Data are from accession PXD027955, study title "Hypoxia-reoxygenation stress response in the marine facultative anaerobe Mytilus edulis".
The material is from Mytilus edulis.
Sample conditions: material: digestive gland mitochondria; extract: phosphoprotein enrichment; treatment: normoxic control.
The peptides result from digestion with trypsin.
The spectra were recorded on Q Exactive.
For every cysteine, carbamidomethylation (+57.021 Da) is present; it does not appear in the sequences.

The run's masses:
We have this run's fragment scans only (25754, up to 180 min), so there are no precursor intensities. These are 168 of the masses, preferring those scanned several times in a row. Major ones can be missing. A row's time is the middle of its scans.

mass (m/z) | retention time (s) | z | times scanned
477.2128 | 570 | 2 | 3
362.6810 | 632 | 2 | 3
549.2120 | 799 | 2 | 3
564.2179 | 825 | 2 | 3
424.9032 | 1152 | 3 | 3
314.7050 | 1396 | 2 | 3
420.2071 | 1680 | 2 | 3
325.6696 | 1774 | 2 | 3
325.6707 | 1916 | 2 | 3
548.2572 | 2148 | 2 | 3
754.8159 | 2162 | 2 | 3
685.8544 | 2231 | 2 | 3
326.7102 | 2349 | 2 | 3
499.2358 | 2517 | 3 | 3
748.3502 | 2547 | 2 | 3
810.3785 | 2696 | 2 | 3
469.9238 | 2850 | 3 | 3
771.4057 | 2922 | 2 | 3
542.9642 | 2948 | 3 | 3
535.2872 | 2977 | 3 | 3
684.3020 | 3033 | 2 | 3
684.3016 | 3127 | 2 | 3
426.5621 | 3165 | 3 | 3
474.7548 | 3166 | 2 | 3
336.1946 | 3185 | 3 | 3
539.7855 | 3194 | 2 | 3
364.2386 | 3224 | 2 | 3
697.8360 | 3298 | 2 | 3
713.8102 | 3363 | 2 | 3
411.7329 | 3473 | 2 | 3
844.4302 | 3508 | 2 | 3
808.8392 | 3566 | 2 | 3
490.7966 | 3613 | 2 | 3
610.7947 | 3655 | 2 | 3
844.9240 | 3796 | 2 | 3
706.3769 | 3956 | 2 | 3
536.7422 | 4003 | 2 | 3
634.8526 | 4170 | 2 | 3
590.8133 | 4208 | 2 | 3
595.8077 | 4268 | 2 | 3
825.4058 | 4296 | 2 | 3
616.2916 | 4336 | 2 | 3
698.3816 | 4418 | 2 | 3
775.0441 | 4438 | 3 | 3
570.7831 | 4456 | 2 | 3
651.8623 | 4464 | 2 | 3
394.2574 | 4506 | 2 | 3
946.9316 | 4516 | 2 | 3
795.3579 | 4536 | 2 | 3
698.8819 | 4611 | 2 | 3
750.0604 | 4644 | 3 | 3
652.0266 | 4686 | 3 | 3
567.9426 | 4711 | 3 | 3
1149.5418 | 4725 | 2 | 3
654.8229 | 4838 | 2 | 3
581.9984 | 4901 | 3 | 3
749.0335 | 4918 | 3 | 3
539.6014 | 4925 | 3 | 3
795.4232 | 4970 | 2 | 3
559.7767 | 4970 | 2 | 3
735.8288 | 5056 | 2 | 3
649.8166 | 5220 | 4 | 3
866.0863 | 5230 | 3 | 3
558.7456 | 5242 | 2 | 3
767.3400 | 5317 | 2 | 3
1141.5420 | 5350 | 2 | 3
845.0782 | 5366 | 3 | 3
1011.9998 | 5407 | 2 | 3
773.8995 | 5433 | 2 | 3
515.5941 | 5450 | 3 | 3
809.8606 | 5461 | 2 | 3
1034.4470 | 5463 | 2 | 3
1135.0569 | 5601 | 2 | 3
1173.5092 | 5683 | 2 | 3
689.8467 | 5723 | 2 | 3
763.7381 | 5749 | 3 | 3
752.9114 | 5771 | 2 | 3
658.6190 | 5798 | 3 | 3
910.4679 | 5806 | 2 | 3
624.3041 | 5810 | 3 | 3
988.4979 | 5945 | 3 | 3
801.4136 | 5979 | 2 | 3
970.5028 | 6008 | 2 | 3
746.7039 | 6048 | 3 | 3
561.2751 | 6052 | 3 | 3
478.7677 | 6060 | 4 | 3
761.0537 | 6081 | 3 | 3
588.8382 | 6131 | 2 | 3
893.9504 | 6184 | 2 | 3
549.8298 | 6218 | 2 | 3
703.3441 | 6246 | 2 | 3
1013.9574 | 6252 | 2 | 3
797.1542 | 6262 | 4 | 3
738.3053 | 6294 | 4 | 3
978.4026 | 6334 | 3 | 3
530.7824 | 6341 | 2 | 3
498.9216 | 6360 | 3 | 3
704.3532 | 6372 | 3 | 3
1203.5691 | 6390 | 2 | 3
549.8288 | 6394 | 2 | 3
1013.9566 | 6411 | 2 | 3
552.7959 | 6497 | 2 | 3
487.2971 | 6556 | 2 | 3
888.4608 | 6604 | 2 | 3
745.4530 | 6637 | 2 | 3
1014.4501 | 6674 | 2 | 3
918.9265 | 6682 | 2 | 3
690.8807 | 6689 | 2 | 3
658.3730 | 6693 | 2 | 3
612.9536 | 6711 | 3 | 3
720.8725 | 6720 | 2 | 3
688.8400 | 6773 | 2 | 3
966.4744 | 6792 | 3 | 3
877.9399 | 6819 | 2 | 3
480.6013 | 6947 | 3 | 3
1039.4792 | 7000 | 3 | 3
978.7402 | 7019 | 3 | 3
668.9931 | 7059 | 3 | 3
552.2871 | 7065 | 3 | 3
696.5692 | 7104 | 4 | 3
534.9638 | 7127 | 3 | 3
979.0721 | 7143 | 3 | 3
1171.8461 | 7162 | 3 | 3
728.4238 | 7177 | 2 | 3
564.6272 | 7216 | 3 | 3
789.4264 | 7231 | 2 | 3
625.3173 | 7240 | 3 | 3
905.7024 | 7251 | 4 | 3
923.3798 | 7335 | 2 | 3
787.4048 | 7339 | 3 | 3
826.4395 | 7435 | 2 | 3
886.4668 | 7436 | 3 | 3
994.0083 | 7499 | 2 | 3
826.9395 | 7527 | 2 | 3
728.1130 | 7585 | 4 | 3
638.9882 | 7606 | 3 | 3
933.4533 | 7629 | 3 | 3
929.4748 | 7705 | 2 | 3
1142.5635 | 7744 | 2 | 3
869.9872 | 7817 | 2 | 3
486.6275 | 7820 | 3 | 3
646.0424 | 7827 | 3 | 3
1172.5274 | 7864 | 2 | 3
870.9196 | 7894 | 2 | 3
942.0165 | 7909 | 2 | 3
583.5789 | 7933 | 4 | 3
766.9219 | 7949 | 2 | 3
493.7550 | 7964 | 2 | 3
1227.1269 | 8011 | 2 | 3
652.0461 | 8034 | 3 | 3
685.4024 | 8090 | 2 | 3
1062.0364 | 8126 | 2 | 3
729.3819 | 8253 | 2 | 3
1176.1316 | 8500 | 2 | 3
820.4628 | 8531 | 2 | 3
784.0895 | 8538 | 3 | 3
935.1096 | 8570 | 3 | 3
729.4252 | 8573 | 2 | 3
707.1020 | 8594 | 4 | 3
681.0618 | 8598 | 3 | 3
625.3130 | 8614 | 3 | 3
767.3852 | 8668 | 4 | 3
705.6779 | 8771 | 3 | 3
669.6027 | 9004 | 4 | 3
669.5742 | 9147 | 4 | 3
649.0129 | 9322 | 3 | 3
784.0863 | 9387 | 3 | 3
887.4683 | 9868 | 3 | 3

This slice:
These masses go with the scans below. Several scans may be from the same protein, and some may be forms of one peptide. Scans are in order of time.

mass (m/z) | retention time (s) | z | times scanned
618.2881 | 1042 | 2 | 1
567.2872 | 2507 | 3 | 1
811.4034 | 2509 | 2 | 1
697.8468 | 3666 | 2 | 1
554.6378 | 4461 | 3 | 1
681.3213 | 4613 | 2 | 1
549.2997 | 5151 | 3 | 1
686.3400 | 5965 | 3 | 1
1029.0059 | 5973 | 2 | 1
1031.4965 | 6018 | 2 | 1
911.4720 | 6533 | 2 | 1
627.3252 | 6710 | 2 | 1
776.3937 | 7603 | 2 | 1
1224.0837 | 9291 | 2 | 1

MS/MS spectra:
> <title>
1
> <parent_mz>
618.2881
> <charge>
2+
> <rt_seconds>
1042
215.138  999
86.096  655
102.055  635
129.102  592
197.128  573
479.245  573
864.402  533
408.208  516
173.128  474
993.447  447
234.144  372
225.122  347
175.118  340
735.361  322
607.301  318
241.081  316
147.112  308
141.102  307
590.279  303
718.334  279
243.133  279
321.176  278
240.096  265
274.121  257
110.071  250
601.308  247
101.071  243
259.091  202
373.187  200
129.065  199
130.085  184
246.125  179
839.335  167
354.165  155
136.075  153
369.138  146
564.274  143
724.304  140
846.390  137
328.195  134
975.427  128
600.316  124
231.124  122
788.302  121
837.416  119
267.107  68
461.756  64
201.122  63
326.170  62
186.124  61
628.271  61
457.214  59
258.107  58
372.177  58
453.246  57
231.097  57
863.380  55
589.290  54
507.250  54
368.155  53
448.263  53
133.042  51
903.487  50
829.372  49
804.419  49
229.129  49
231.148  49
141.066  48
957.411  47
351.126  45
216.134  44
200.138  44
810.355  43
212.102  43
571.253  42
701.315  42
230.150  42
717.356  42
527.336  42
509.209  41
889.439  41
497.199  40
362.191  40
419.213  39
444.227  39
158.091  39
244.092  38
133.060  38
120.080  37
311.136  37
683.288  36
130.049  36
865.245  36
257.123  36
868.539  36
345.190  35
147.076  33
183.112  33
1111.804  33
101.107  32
Fragment assignments:
147.112,y1 +K
234.144,y2 +S
321.176,y3 +S
408.208,y4 +S
479.245,y5 +A
607.301,y6 +Q
735.361,y7 +Q
864.402,y8 +E
993.447,y9 +E
243.133,b2 +EL
372.177,b3 +E
129.102,y1-H2O
130.085,y1-NH3
216.134,y2-H2O
231.124,y5-H2O 2+
589.290,y6-H2O
590.279,y6-NH3
717.356,y7-H2O
718.334,y7-NH3
846.390,y8-H2O
975.427,y9-H2O
225.122,b2-H2O
354.165,b3-H2O
810.355,b7-H2O
102.055,a1
215.138,a2
229.129,int QQ-CO
231.097,int EE-CO
240.096,int EQ-H2O
241.081,int EE-H2O
257.123,int QQ
258.107,int EQ
259.091,int EE
86.096,imm(L/I)
101.071,imm(Q)
101.107,imm(K)
Proposed sequence: ELEEQQASSSK - almost certain
Protein: EGF-like domain-containing protein (MEDL_4145, A0A8S3Q3K2)

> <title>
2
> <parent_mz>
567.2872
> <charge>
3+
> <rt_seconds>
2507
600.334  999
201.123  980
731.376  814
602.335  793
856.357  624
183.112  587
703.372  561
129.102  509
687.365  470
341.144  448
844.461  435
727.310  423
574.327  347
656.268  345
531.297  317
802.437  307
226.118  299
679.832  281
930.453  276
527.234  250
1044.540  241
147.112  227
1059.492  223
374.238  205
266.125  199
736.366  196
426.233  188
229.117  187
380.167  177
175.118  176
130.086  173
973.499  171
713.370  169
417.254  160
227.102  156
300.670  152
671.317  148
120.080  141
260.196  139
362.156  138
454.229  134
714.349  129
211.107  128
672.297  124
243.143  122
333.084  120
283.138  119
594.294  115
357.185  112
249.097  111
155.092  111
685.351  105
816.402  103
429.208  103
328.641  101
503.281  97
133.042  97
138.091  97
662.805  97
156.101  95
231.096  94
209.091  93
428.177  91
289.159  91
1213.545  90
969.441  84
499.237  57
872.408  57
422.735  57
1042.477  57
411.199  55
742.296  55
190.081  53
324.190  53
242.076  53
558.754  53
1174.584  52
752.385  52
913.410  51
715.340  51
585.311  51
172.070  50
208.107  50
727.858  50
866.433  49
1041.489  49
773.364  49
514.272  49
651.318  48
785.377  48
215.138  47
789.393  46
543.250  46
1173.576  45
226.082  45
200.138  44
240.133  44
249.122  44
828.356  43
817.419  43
Fragment assignments:
147.112,y1 +K
260.196,y2 +I
374.238,y3 +N
503.281,y4 +E
600.334,y5 +P
300.670,y5 2+
687.365,y6 +S
816.402,y7 +E
930.453,y8 +N
1059.492,y9 +E
594.294,y10 2+ +K
651.318,y11 2+ +N
679.832,y12 2+ +G
736.366,y13 2+ +L
229.117,b2 +EV
129.102,y1-H2O
130.086,y1-NH3
1041.489,y9-H2O
671.317,y12-NH3 2+
727.858,y13-NH3 2+
211.107,b2-H2O
324.190,b3-H2O
752.385,b7-H2O
866.433,b8-H2O
201.123,a2
341.144,int PEN
428.177,int NESP
429.208,int GNKE
454.229,int PENI
Proposed sequence: EVLGNKENESPENIK - almost certain
Protein: DnaK (MEDL_37204, A0A8S3T4L3)
Probably co-isolated: HQNFEAELEANKNR/3 at m/z 567.28, with y1 175.118, b2 266.125, y2 289.159, b3 380.167, y3 417.254, b4 527.234, y4 531.297, y5 602.335, b6 727.310, y6 731.376, y7 844.461, b7 856.357, b8 969.441, y8 973.499, y9 1044.540, y10 1173.576

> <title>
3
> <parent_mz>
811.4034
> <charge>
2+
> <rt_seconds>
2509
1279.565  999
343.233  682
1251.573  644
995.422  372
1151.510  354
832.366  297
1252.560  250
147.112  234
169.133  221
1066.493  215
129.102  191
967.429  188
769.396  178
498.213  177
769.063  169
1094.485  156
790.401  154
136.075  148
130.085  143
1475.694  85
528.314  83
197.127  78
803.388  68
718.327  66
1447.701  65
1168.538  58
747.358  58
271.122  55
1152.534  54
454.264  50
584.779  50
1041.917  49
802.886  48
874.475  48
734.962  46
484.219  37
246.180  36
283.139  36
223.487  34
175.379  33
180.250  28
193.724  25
Fragment assignments:
147.112,y1 +K
246.180,y2 +V
343.233,y3 +P
528.314,y5 +GQ
718.327,b6
832.366,b7 +N
995.422,b8 +Y
498.213,b8 2+
1094.485,b9 +V
1151.510,b10 +G
1279.565,b11 +Q
1475.694,b13 +PV
129.102,y1-H2O
130.085,y1-NH3
454.264,y4-NH3
271.122,b2-NH3
967.429,a8
1066.493,a9
1251.573,a11
1447.701,a13
802.886,prec-NH3 2+
169.133,int PV-CO
197.127,int PV
283.139,int GQP
136.075,imm(Y)
803.388,prec-NH3 2+ 13C
Proposed sequence: MRETAENYVGQPVK - almost certain
Protein: DnaK (MEDL_37204, A0A8S3T4L3)

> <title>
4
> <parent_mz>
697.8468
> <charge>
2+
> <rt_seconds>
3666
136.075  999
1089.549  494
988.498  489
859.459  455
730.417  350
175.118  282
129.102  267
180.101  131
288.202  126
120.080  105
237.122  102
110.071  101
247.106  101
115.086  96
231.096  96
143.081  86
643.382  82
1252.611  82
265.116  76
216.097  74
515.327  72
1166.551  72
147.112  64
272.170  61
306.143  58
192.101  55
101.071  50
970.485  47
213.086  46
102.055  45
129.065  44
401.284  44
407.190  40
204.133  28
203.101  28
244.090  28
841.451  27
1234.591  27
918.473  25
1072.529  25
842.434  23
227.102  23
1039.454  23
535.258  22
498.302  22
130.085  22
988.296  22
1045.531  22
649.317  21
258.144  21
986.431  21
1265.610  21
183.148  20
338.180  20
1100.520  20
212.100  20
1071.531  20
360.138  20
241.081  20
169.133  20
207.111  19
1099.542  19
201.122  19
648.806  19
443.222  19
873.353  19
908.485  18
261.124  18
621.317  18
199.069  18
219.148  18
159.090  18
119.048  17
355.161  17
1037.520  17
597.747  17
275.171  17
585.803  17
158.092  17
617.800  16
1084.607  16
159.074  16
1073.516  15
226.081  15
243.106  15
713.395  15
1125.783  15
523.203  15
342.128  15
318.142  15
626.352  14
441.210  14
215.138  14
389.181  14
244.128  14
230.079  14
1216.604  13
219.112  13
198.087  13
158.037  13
Fragment assignments:
175.118,y1 +R
288.202,y2 +I
401.284,y3 +L
515.327,y4 +N
643.382,y5 +Q
730.417,y6 +S
859.459,y7 +E
988.498,y8 +E
1089.549,y9 +T
1252.611,y10 +Y
143.081,b2 +AA
306.143,b3 +Y
407.190,b4 +T
158.092,y1-NH3
498.302,y4-NH3
626.352,y5-NH3
713.395,y6-NH3
841.451,y7-H2O
842.434,y7-NH3
970.485,y8-H2O
1071.531,y9-H2O
1072.529,y9-NH3
1234.591,y10-H2O
617.800,y10-H2O 2+
389.181,b4-H2O
115.086,a2
198.087,int SQ-H2O
203.101,int TE-CO
213.086,int TE-H2O
216.097,int SQ
231.096,int TE
237.122,int YT-CO
243.106,int QN
247.106,int YT-H2O
265.116,int YT
342.128,int TEE-H2O
360.138,int TEE
443.222,int SQNL
523.203,int YTEE
101.071,imm(Q)
102.055,imm(E)
136.075,imm(Y)
Proposed sequence: AAYTEESQNLIR - almost certain
Protein: EGF-like domain-containing protein (MEDL_4145, A0A8S3Q3K2)

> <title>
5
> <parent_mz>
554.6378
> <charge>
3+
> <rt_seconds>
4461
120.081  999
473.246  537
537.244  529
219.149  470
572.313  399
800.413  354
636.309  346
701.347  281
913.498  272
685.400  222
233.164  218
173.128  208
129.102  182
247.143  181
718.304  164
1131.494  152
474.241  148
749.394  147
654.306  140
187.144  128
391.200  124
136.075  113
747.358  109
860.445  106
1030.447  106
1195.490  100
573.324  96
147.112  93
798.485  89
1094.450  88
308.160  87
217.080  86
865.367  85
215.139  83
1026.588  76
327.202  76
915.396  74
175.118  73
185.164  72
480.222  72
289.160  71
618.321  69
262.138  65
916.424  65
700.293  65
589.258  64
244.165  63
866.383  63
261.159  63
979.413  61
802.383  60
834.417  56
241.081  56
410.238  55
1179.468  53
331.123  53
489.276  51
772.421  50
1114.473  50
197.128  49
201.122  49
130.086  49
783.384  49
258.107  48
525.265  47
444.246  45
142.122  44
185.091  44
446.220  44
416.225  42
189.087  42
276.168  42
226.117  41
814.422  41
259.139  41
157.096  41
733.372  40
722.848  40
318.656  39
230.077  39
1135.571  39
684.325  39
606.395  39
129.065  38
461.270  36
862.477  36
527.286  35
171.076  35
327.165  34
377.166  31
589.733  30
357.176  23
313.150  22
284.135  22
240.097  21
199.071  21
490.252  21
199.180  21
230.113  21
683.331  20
Fragment assignments:
175.118,y1 +R
276.168,y2 +T
480.222,y4 +GM(+15.99)
537.244,y5 +G
636.309,y6 +V
318.656,y6 2+
749.394,y7 +L
862.477,y8 +I
444.246,b4
572.313,b5 +Q
701.347,b6 +E
800.413,b7 +V
913.498,b8 +I
1026.588,b9 +L
259.139,y2-NH3
416.225,y4-CH4SO
473.246,y5-CH4SO
685.400,y7-CH4SO
798.485,y8-CH4SO
313.150,b3-H2O
683.331,b6-H2O
684.325,b6-NH3
783.384,b7-NH3
772.421,a7
327.202,int LVGG
357.176,int DIQ
Proposed sequence: KSDIQEVILVGGM(+15.99)TR - highly likely
Protein: DnaK (MEDL_37204, A0A8S3T4L3)

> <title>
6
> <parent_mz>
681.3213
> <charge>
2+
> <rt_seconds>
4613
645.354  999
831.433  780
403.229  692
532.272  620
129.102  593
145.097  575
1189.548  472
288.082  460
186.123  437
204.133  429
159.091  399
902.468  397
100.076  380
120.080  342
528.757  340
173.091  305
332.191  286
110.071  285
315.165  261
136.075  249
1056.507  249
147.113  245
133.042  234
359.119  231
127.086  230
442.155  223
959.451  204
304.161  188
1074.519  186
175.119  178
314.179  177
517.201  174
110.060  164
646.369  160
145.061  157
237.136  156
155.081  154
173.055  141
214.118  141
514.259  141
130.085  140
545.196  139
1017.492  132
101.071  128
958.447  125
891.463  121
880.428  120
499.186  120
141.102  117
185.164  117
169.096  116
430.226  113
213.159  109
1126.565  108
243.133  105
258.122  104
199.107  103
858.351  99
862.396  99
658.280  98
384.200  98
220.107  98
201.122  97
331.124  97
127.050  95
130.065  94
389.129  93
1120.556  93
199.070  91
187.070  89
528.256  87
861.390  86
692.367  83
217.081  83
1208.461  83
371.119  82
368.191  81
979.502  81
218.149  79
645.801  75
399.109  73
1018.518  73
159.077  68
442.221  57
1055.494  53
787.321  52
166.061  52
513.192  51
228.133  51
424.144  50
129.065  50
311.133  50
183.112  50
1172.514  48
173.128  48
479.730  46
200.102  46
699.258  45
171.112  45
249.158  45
Fragment assignments:
147.113,y1 +K
204.133,y2 +G
332.191,y3 +Q
403.229,y4 +A
532.272,y5 +E
645.354,y6 +L
831.433,y7 +W
902.468,y8 +A
1017.492,y9 +D
1074.519,y10 +G
1189.548,y11 +N(+0.98)
645.801,y12 2+ +T
173.091,b2 +AT
129.102,y1-H2O
130.085,y1-NH3
186.123,y2-H2O
315.165,y3-NH3
514.259,y5-H2O
314.179,y6-H2O 2+
1056.507,y10-H2O
528.757,y10-H2O 2+
1172.514,y11-NH3
155.081,b2-H2O
442.155,b5-H2O
513.192,b6-H2O
145.097,a2
145.061,int N(+0.98)G-CO
159.077,int DA-CO
173.055,int N(+0.98)G
187.070,int DA
199.070,int TN(+0.98)-H2O
200.102,int AQ
217.081,int TN(+0.98)
243.133,int LE
258.122,int AW
288.082,int N(+0.98)GD
359.119,int N(+0.98)GDA
389.129,int TN(+0.98)GD
101.071,imm(Q)
159.091,imm(W)
Proposed sequence: ATN(+0.98)GDAWLEAQGK - almost certain
Protein: DnaK (MEDL_37204, A0A8S3T4L3)

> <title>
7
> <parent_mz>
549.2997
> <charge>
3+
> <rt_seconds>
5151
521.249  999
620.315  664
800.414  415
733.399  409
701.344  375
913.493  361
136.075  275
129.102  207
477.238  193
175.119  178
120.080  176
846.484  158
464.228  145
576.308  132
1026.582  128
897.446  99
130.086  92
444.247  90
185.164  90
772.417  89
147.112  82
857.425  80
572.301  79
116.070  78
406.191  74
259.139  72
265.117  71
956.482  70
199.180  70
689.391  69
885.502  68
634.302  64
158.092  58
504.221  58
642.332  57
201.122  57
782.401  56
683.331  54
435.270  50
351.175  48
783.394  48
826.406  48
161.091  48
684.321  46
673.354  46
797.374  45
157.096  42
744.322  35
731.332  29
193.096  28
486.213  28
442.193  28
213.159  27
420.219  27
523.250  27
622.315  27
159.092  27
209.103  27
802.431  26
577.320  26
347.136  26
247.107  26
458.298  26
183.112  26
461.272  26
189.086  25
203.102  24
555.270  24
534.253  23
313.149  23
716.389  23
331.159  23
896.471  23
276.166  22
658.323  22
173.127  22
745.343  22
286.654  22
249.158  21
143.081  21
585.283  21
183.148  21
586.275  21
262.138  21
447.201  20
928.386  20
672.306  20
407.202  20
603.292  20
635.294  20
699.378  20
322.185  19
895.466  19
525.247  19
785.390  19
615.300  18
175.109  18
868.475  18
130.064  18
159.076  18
Compared with scan 5, the neutral mass is about 16.01 Da lighter. Recurring here: that scan's b4, b5, b6, b7, b8, b9, y1 and y2.
Fragment assignments:
175.119,y1 +R
276.166,y2 +T
407.202,y3 +M
464.228,y4 +G
521.249,y5 +G
620.315,y6 +V
733.399,y7 +L
846.484,y8 +I
331.159,b3 +KSD
444.247,b4 +I
572.301,b5 +Q
286.654,b5 2+
701.344,b6 +E
351.175,b6 2+
800.414,b7 +V
913.493,b8 +I
1026.582,b9 +L
158.092,y1-NH3
259.139,y2-NH3
447.201,y4-NH3
504.221,y5-NH3
603.292,y6-NH3
313.149,b3-H2O
555.270,b5-NH3
683.331,b6-H2O
684.321,b6-NH3
782.401,b7-H2O
783.394,b7-NH3
896.471,b8-NH3
772.417,a7
885.502,a8
129.102,int VG-CO
157.096,int VG
185.164,int VI-CO
213.159,int VI
347.136,int GGMT
Proposed sequence: KSDIQEVILVGGMTR - almost certain
Protein: DnaK (MEDL_37204, A0A8S3T4L3)

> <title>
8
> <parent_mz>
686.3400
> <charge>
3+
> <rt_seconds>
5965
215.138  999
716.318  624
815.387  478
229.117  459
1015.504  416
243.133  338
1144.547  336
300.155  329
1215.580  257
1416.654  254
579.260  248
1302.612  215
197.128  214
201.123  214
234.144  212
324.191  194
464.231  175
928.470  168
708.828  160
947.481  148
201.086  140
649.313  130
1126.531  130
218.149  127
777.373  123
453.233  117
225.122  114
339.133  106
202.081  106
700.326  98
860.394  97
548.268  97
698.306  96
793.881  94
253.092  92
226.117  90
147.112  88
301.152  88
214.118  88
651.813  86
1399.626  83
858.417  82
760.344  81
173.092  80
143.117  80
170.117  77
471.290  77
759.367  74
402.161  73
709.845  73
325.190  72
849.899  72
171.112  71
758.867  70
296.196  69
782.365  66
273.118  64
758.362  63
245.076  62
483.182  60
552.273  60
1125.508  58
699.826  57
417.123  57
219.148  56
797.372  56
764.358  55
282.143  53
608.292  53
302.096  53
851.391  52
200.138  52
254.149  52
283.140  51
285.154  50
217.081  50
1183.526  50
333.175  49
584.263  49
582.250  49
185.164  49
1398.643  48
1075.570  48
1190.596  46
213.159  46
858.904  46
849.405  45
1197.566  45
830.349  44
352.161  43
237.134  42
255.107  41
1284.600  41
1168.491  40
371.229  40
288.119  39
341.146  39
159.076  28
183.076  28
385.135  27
Fragment assignments:
147.112,y1 +K
234.144,y2 +S
464.231,y4 +TE
579.260,y5 +D
716.318,y6 +H
815.387,y7 +V
928.470,y8 +I
1015.504,y9 +S
1144.547,y10 +E
1215.580,y11 +A
608.292,y11 2+
1302.612,y12 +S
651.813,y12 2+
1416.654,y13 +N
708.828,y13 2+
758.362,y14 2+ +V
793.881,y15 2+ +A
243.133,b2 +EI
173.092,y3-H2O 2+
698.306,y6-H2O
797.372,y7-H2O
1126.531,y10-H2O
1197.566,y11-H2O
1284.600,y12-H2O
1398.643,y13-H2O
1399.626,y13-NH3
699.826,y13-H2O 2+
849.405,y16-H2O 2+
849.899,y16-NH3 2+
225.122,b2-H2O
324.191,b3-H2O
453.233,b4-H2O
215.138,a2
143.117,int AV-CO
159.076,int SA
171.112,int AV
183.076,int EA-H2O
185.164,int IV-CO
201.086,int EA
201.123,int SI
202.081,int NS
213.159,int IV
214.118,int VN
217.081,int ES
229.117,int VE
237.134,int VH
253.092,int HD
255.107,int NSA-H2O
273.118,int NSA
282.143,int VEA-H2O
285.154,int AVN
288.119,int SAE
300.155,int VEA
352.161,int VHD
402.161,int NSAE
483.182,int HDTE
758.867,y14 2+ 13C
759.367,y14 2+ 13C2
Proposed sequence: EIVEAVNSAESIVHDTESK - almost certain
Protein: DnaK (MEDL_37204, A0A8S3T4L3)

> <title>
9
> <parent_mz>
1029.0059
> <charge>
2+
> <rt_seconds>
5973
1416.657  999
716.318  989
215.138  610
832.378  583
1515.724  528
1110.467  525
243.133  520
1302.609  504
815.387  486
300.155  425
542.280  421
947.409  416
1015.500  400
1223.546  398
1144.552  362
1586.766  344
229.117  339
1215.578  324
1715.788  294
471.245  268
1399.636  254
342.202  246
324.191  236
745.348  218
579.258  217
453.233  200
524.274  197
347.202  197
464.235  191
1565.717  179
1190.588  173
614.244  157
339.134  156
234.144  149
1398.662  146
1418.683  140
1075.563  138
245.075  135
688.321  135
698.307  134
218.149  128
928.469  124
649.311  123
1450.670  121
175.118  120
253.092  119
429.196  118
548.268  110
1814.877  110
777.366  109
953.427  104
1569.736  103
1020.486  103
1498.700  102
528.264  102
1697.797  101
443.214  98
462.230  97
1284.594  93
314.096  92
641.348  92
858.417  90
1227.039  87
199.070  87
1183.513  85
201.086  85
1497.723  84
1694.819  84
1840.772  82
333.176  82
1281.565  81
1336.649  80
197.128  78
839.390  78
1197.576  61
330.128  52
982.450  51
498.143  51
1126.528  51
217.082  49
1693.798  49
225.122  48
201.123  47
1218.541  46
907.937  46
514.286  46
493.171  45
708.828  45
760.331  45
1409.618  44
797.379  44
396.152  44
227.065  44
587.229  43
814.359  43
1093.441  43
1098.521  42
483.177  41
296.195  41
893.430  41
Same neutral mass as scan 8, at another charge and at about the same time. Recurring here: that scan's y7, y8, y9, y10, y11, y12, y13 and y13 2+.
Fragment assignments:
234.144,y2 +SK
464.235,y4 +TE
579.258,y5 +D
716.318,y6 +H
815.387,y7 +V
928.469,y8 +I
1015.500,y9 +S
1144.552,y10 +E
1215.578,y11 +A
1302.609,y12 +S
1416.657,y13 +N
708.828,y13 2+
1515.724,y14 +V
1586.766,y15 +A
1715.788,y16 +E
1814.877,y17 +V
907.937,y17 2+
243.133,b2 +EI
342.202,b3 +V
471.245,b4 +E
542.280,b5 +A
641.348,b6 +V
797.379,b15 2+
1694.819,b16 +T
698.307,y6-H2O
1126.528,y10-H2O
1197.576,y11-H2O
1284.594,y12-H2O
1398.662,y13-H2O
1399.636,y13-NH3
1497.723,y14-H2O
1498.700,y14-NH3
1569.736,y15-NH3
1697.797,y16-H2O
225.122,b2-H2O
324.191,b3-H2O
453.233,b4-H2O
524.274,b5-H2O
839.390,b16-NH3 2+
215.138,a2
514.286,a5
1020.486,prec-NH3 2+
199.070,int ES-H2O
201.086,int EA
201.123,int SI
217.082,int ES
229.117,int VE
253.092,int HD
300.155,int VEA
Proposed sequence: EIVEAVNSAESIVHDTESK - almost certain
Protein: DnaK (MEDL_37204, A0A8S3T4L3)

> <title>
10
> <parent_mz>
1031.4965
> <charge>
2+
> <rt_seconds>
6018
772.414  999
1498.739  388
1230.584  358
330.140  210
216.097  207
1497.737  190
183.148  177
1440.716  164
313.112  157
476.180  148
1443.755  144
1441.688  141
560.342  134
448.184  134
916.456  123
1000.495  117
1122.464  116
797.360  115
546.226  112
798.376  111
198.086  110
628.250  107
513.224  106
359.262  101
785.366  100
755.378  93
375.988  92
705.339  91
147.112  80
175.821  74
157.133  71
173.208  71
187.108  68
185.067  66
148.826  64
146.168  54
Fragment assignments: -
Proposed sequence: unassigned

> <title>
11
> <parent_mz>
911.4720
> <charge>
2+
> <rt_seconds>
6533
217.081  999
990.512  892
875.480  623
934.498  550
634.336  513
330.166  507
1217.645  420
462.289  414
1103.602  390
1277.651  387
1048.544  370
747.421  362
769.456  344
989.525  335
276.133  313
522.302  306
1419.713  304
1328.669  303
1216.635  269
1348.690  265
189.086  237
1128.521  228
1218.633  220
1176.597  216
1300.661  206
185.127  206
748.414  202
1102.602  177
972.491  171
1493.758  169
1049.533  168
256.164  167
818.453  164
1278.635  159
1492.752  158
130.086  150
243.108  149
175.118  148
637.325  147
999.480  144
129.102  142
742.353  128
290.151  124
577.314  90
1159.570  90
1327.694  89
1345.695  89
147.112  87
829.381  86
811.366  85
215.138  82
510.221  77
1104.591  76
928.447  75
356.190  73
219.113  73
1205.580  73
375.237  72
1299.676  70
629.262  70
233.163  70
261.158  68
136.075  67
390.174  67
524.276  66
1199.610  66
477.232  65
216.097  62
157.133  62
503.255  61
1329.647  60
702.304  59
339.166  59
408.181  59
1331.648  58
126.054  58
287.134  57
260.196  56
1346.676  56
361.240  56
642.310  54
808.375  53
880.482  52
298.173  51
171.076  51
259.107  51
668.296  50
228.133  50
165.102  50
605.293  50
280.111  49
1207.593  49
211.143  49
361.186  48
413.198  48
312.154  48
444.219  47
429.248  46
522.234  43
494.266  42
Fragment assignments:
175.118,y1 +R
375.237,y3 +SI
522.302,y4 +F
637.325,y5 +D
934.498,y8 +PSL
1048.544,y9 +N
1176.597,y10 +Q
1277.651,y11 +T
1348.690,y12 +A
1419.713,y13 +A
185.127,b2 +LA
256.164,b3 +A
1300.661,b13
1159.570,y10-NH3
1331.648,y12-NH3
157.133,a2
290.151,int AAF
298.173,int PSL
361.186,int AAFA
Proposed sequence: LAAFAATQNPSLDFSIR - highly likely
Protein: Netrin receptor UNC5 (MEDL_34559, A0A8S3SWK4)
Probably co-isolated: SEIFQNLNGALGDTTLK/2 at m/z 910.97, with y1 147.112, b2 217.081, y2 260.196, b3 330.166, y4 462.289, b4 477.232, y5 577.314, b5 605.293, y6 634.336, y7 747.421, y8 818.453, y9 875.480, y10 989.525, y11 1102.602

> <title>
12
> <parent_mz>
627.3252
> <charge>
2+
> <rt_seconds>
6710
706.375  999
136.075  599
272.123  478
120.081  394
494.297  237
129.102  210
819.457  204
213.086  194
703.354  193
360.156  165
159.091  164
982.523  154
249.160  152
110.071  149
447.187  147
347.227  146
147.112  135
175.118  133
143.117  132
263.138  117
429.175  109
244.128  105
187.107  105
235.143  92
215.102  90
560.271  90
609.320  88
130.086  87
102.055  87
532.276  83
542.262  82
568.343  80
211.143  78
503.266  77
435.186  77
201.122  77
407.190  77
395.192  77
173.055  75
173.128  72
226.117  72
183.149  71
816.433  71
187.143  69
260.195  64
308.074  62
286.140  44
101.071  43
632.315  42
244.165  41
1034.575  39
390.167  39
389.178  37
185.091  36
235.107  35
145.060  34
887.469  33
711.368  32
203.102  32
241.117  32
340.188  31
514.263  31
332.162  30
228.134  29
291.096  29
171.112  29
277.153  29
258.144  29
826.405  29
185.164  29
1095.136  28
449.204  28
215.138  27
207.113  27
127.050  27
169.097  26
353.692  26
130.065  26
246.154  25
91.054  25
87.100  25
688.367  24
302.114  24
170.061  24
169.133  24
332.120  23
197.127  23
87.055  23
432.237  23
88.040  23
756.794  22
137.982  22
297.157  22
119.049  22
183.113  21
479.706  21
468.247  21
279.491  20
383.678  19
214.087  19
Fragment assignments:
147.112,y1 +K
260.195,y2 +L
347.227,y3 +S
201.122,b2 +TV
258.144,b3 +G
514.263,b5 +QQ
129.102,y1-H2O
130.086,y1-NH3
183.113,b2-H2O
173.128,a2
101.071,imm(Q)
102.055,imm(E)
136.075,imm(Y)
Proposed sequence: TVGQQYTESLK - about even
Protein: Mutator-like transposase domain-containing protein (MEDL_2549, A0A8S3PW65), if the peptide is right

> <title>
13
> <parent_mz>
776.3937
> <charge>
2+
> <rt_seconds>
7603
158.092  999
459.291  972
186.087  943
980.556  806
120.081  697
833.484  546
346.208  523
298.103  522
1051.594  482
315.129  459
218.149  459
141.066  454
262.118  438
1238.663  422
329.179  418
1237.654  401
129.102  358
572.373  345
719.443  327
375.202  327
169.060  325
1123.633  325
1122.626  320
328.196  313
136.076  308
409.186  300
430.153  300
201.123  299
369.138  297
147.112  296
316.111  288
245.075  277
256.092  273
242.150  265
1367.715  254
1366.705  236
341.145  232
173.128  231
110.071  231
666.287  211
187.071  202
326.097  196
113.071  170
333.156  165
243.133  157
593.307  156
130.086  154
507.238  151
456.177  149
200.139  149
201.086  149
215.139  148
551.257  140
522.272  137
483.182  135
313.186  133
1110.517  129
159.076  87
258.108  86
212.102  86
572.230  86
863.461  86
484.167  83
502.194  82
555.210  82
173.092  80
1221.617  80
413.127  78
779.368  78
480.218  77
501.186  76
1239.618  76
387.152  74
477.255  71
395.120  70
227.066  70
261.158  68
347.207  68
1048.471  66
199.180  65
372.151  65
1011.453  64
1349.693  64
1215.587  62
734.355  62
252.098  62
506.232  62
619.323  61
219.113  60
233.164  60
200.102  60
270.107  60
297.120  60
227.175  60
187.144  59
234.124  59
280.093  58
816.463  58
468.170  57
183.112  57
Fragment assignments:
147.112,y1 +K
218.149,y2 +A
346.208,y3 +Q
459.291,y4 +L
572.373,y5 +I
719.443,y6 +F
833.484,y7 +N
980.556,y8 +F
1051.594,y9 +A
1122.626,y10 +A
1237.654,y11 +D
1366.705,y12 +E
186.087,b2 +NA
315.129,b3 +E
430.153,b4 +D
572.230,b6 +AA
129.102,y1-H2O
130.086,y1-NH3
200.139,y2-H2O
201.123,y2-NH3
328.196,y3-H2O
329.179,y3-NH3
816.463,y7-NH3
169.060,b2-NH3
297.120,b3-H2O
298.103,b3-NH3
413.127,b4-NH3
483.182,b5-H2O
484.167,b5-NH3
158.092,a2
159.076,int DA-CO
173.092,int AE-CO
187.071,int DA
199.180,int IL-CO
200.102,int QA
201.086,int AE
219.113,int AF
227.066,int ED-H2O
227.175,int IL
233.164,int FI-CO
234.124,int FN-CO
242.150,int LQ
245.075,int ED
258.108,int DAA
261.158,int FI
262.118,int FN
313.186,int LQA
316.111,int AED
333.156,int AFN
375.202,int NFI
387.152,int AEDA
409.186,int FNF
522.272,int FNFI
120.081,imm(F)
1123.633,y10 13C
1238.663,y11 13C
1367.715,y12 13C
Proposed sequence: NAEDAAFNFILQAK - almost certain
Protein: GIF (MEDL_28528, A0A8S3S0R7)

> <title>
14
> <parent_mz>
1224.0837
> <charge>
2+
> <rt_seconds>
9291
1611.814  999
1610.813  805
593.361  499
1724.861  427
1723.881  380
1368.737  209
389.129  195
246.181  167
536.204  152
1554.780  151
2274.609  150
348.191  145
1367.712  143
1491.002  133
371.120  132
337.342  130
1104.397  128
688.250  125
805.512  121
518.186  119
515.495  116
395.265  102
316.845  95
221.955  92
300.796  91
Fragment assignments:
246.181,y2 +VK
593.361,y5 +SFL
805.512,y7 +LV
1367.712,y12
1610.813,y15 +GGE
1723.881,y16 +L
348.191,int SFL
389.129,int TN(+0.98)GD
1611.814,y15 13C
Proposed sequence: STN(+0.98)GDTFLGGEDFDNALVSFLVK - highly likely
Protein: DnaK (MEDL_37204, A0A8S3T4L3)

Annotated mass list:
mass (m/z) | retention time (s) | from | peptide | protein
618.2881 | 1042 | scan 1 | ELEEQQASSSK | EGF-like domain-containing protein (A0A8S3Q3K2)
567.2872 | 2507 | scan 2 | EVLGNKENESPENIK | DnaK (A0A8S3T4L3)
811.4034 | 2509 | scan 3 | MRETAENYVGQPVK | DnaK (A0A8S3T4L3)
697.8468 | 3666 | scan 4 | AAYTEESQNLIR | EGF-like domain-containing protein (A0A8S3Q3K2)
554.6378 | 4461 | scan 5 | KSDIQEVILVGGM(+15.99)TR | DnaK (A0A8S3T4L3)
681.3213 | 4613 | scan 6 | ATN(+0.98)GDAWLEAQGK | DnaK (A0A8S3T4L3)
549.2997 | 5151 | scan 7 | KSDIQEVILVGGMTR | DnaK (A0A8S3T4L3)
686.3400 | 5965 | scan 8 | EIVEAVNSAESIVHDTESK | DnaK (A0A8S3T4L3)
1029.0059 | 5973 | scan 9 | EIVEAVNSAESIVHDTESK | DnaK (A0A8S3T4L3)
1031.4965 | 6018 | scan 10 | not assigned | -
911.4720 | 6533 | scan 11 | LAAFAATQNPSLDFSIR | Netrin receptor UNC5 (A0A8S3SWK4)
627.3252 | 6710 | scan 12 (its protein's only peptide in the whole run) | TVGQQYTESLK (uncertain) | Mutator-like transposase domain-containing protein (A0A8S3PW65), if the peptide is right (rests on one peptide)
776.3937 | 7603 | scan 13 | NAEDAAFNFILQAK | GIF (A0A8S3S0R7)
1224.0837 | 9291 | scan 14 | STN(+0.98)GDTFLGGEDFDNALVSFLVK | DnaK (A0A8S3T4L3)

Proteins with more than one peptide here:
- Scans 1 and 4: 2 peptides of EGF-like domain-containing protein (MEDL_4145, A0A8S3Q3K2). These scans cover residues 78-89 and 416-426 of its 1060 residues.
- Scans 2, 3, 5, 6, 7, 8, 9 and 14: 6 peptides of DnaK (MEDL_37204, A0A8S3T4L3). These scans cover residues 145-157, 172-185, 264-286, 375-389, 577-595 and 620-634 of its 697 residues.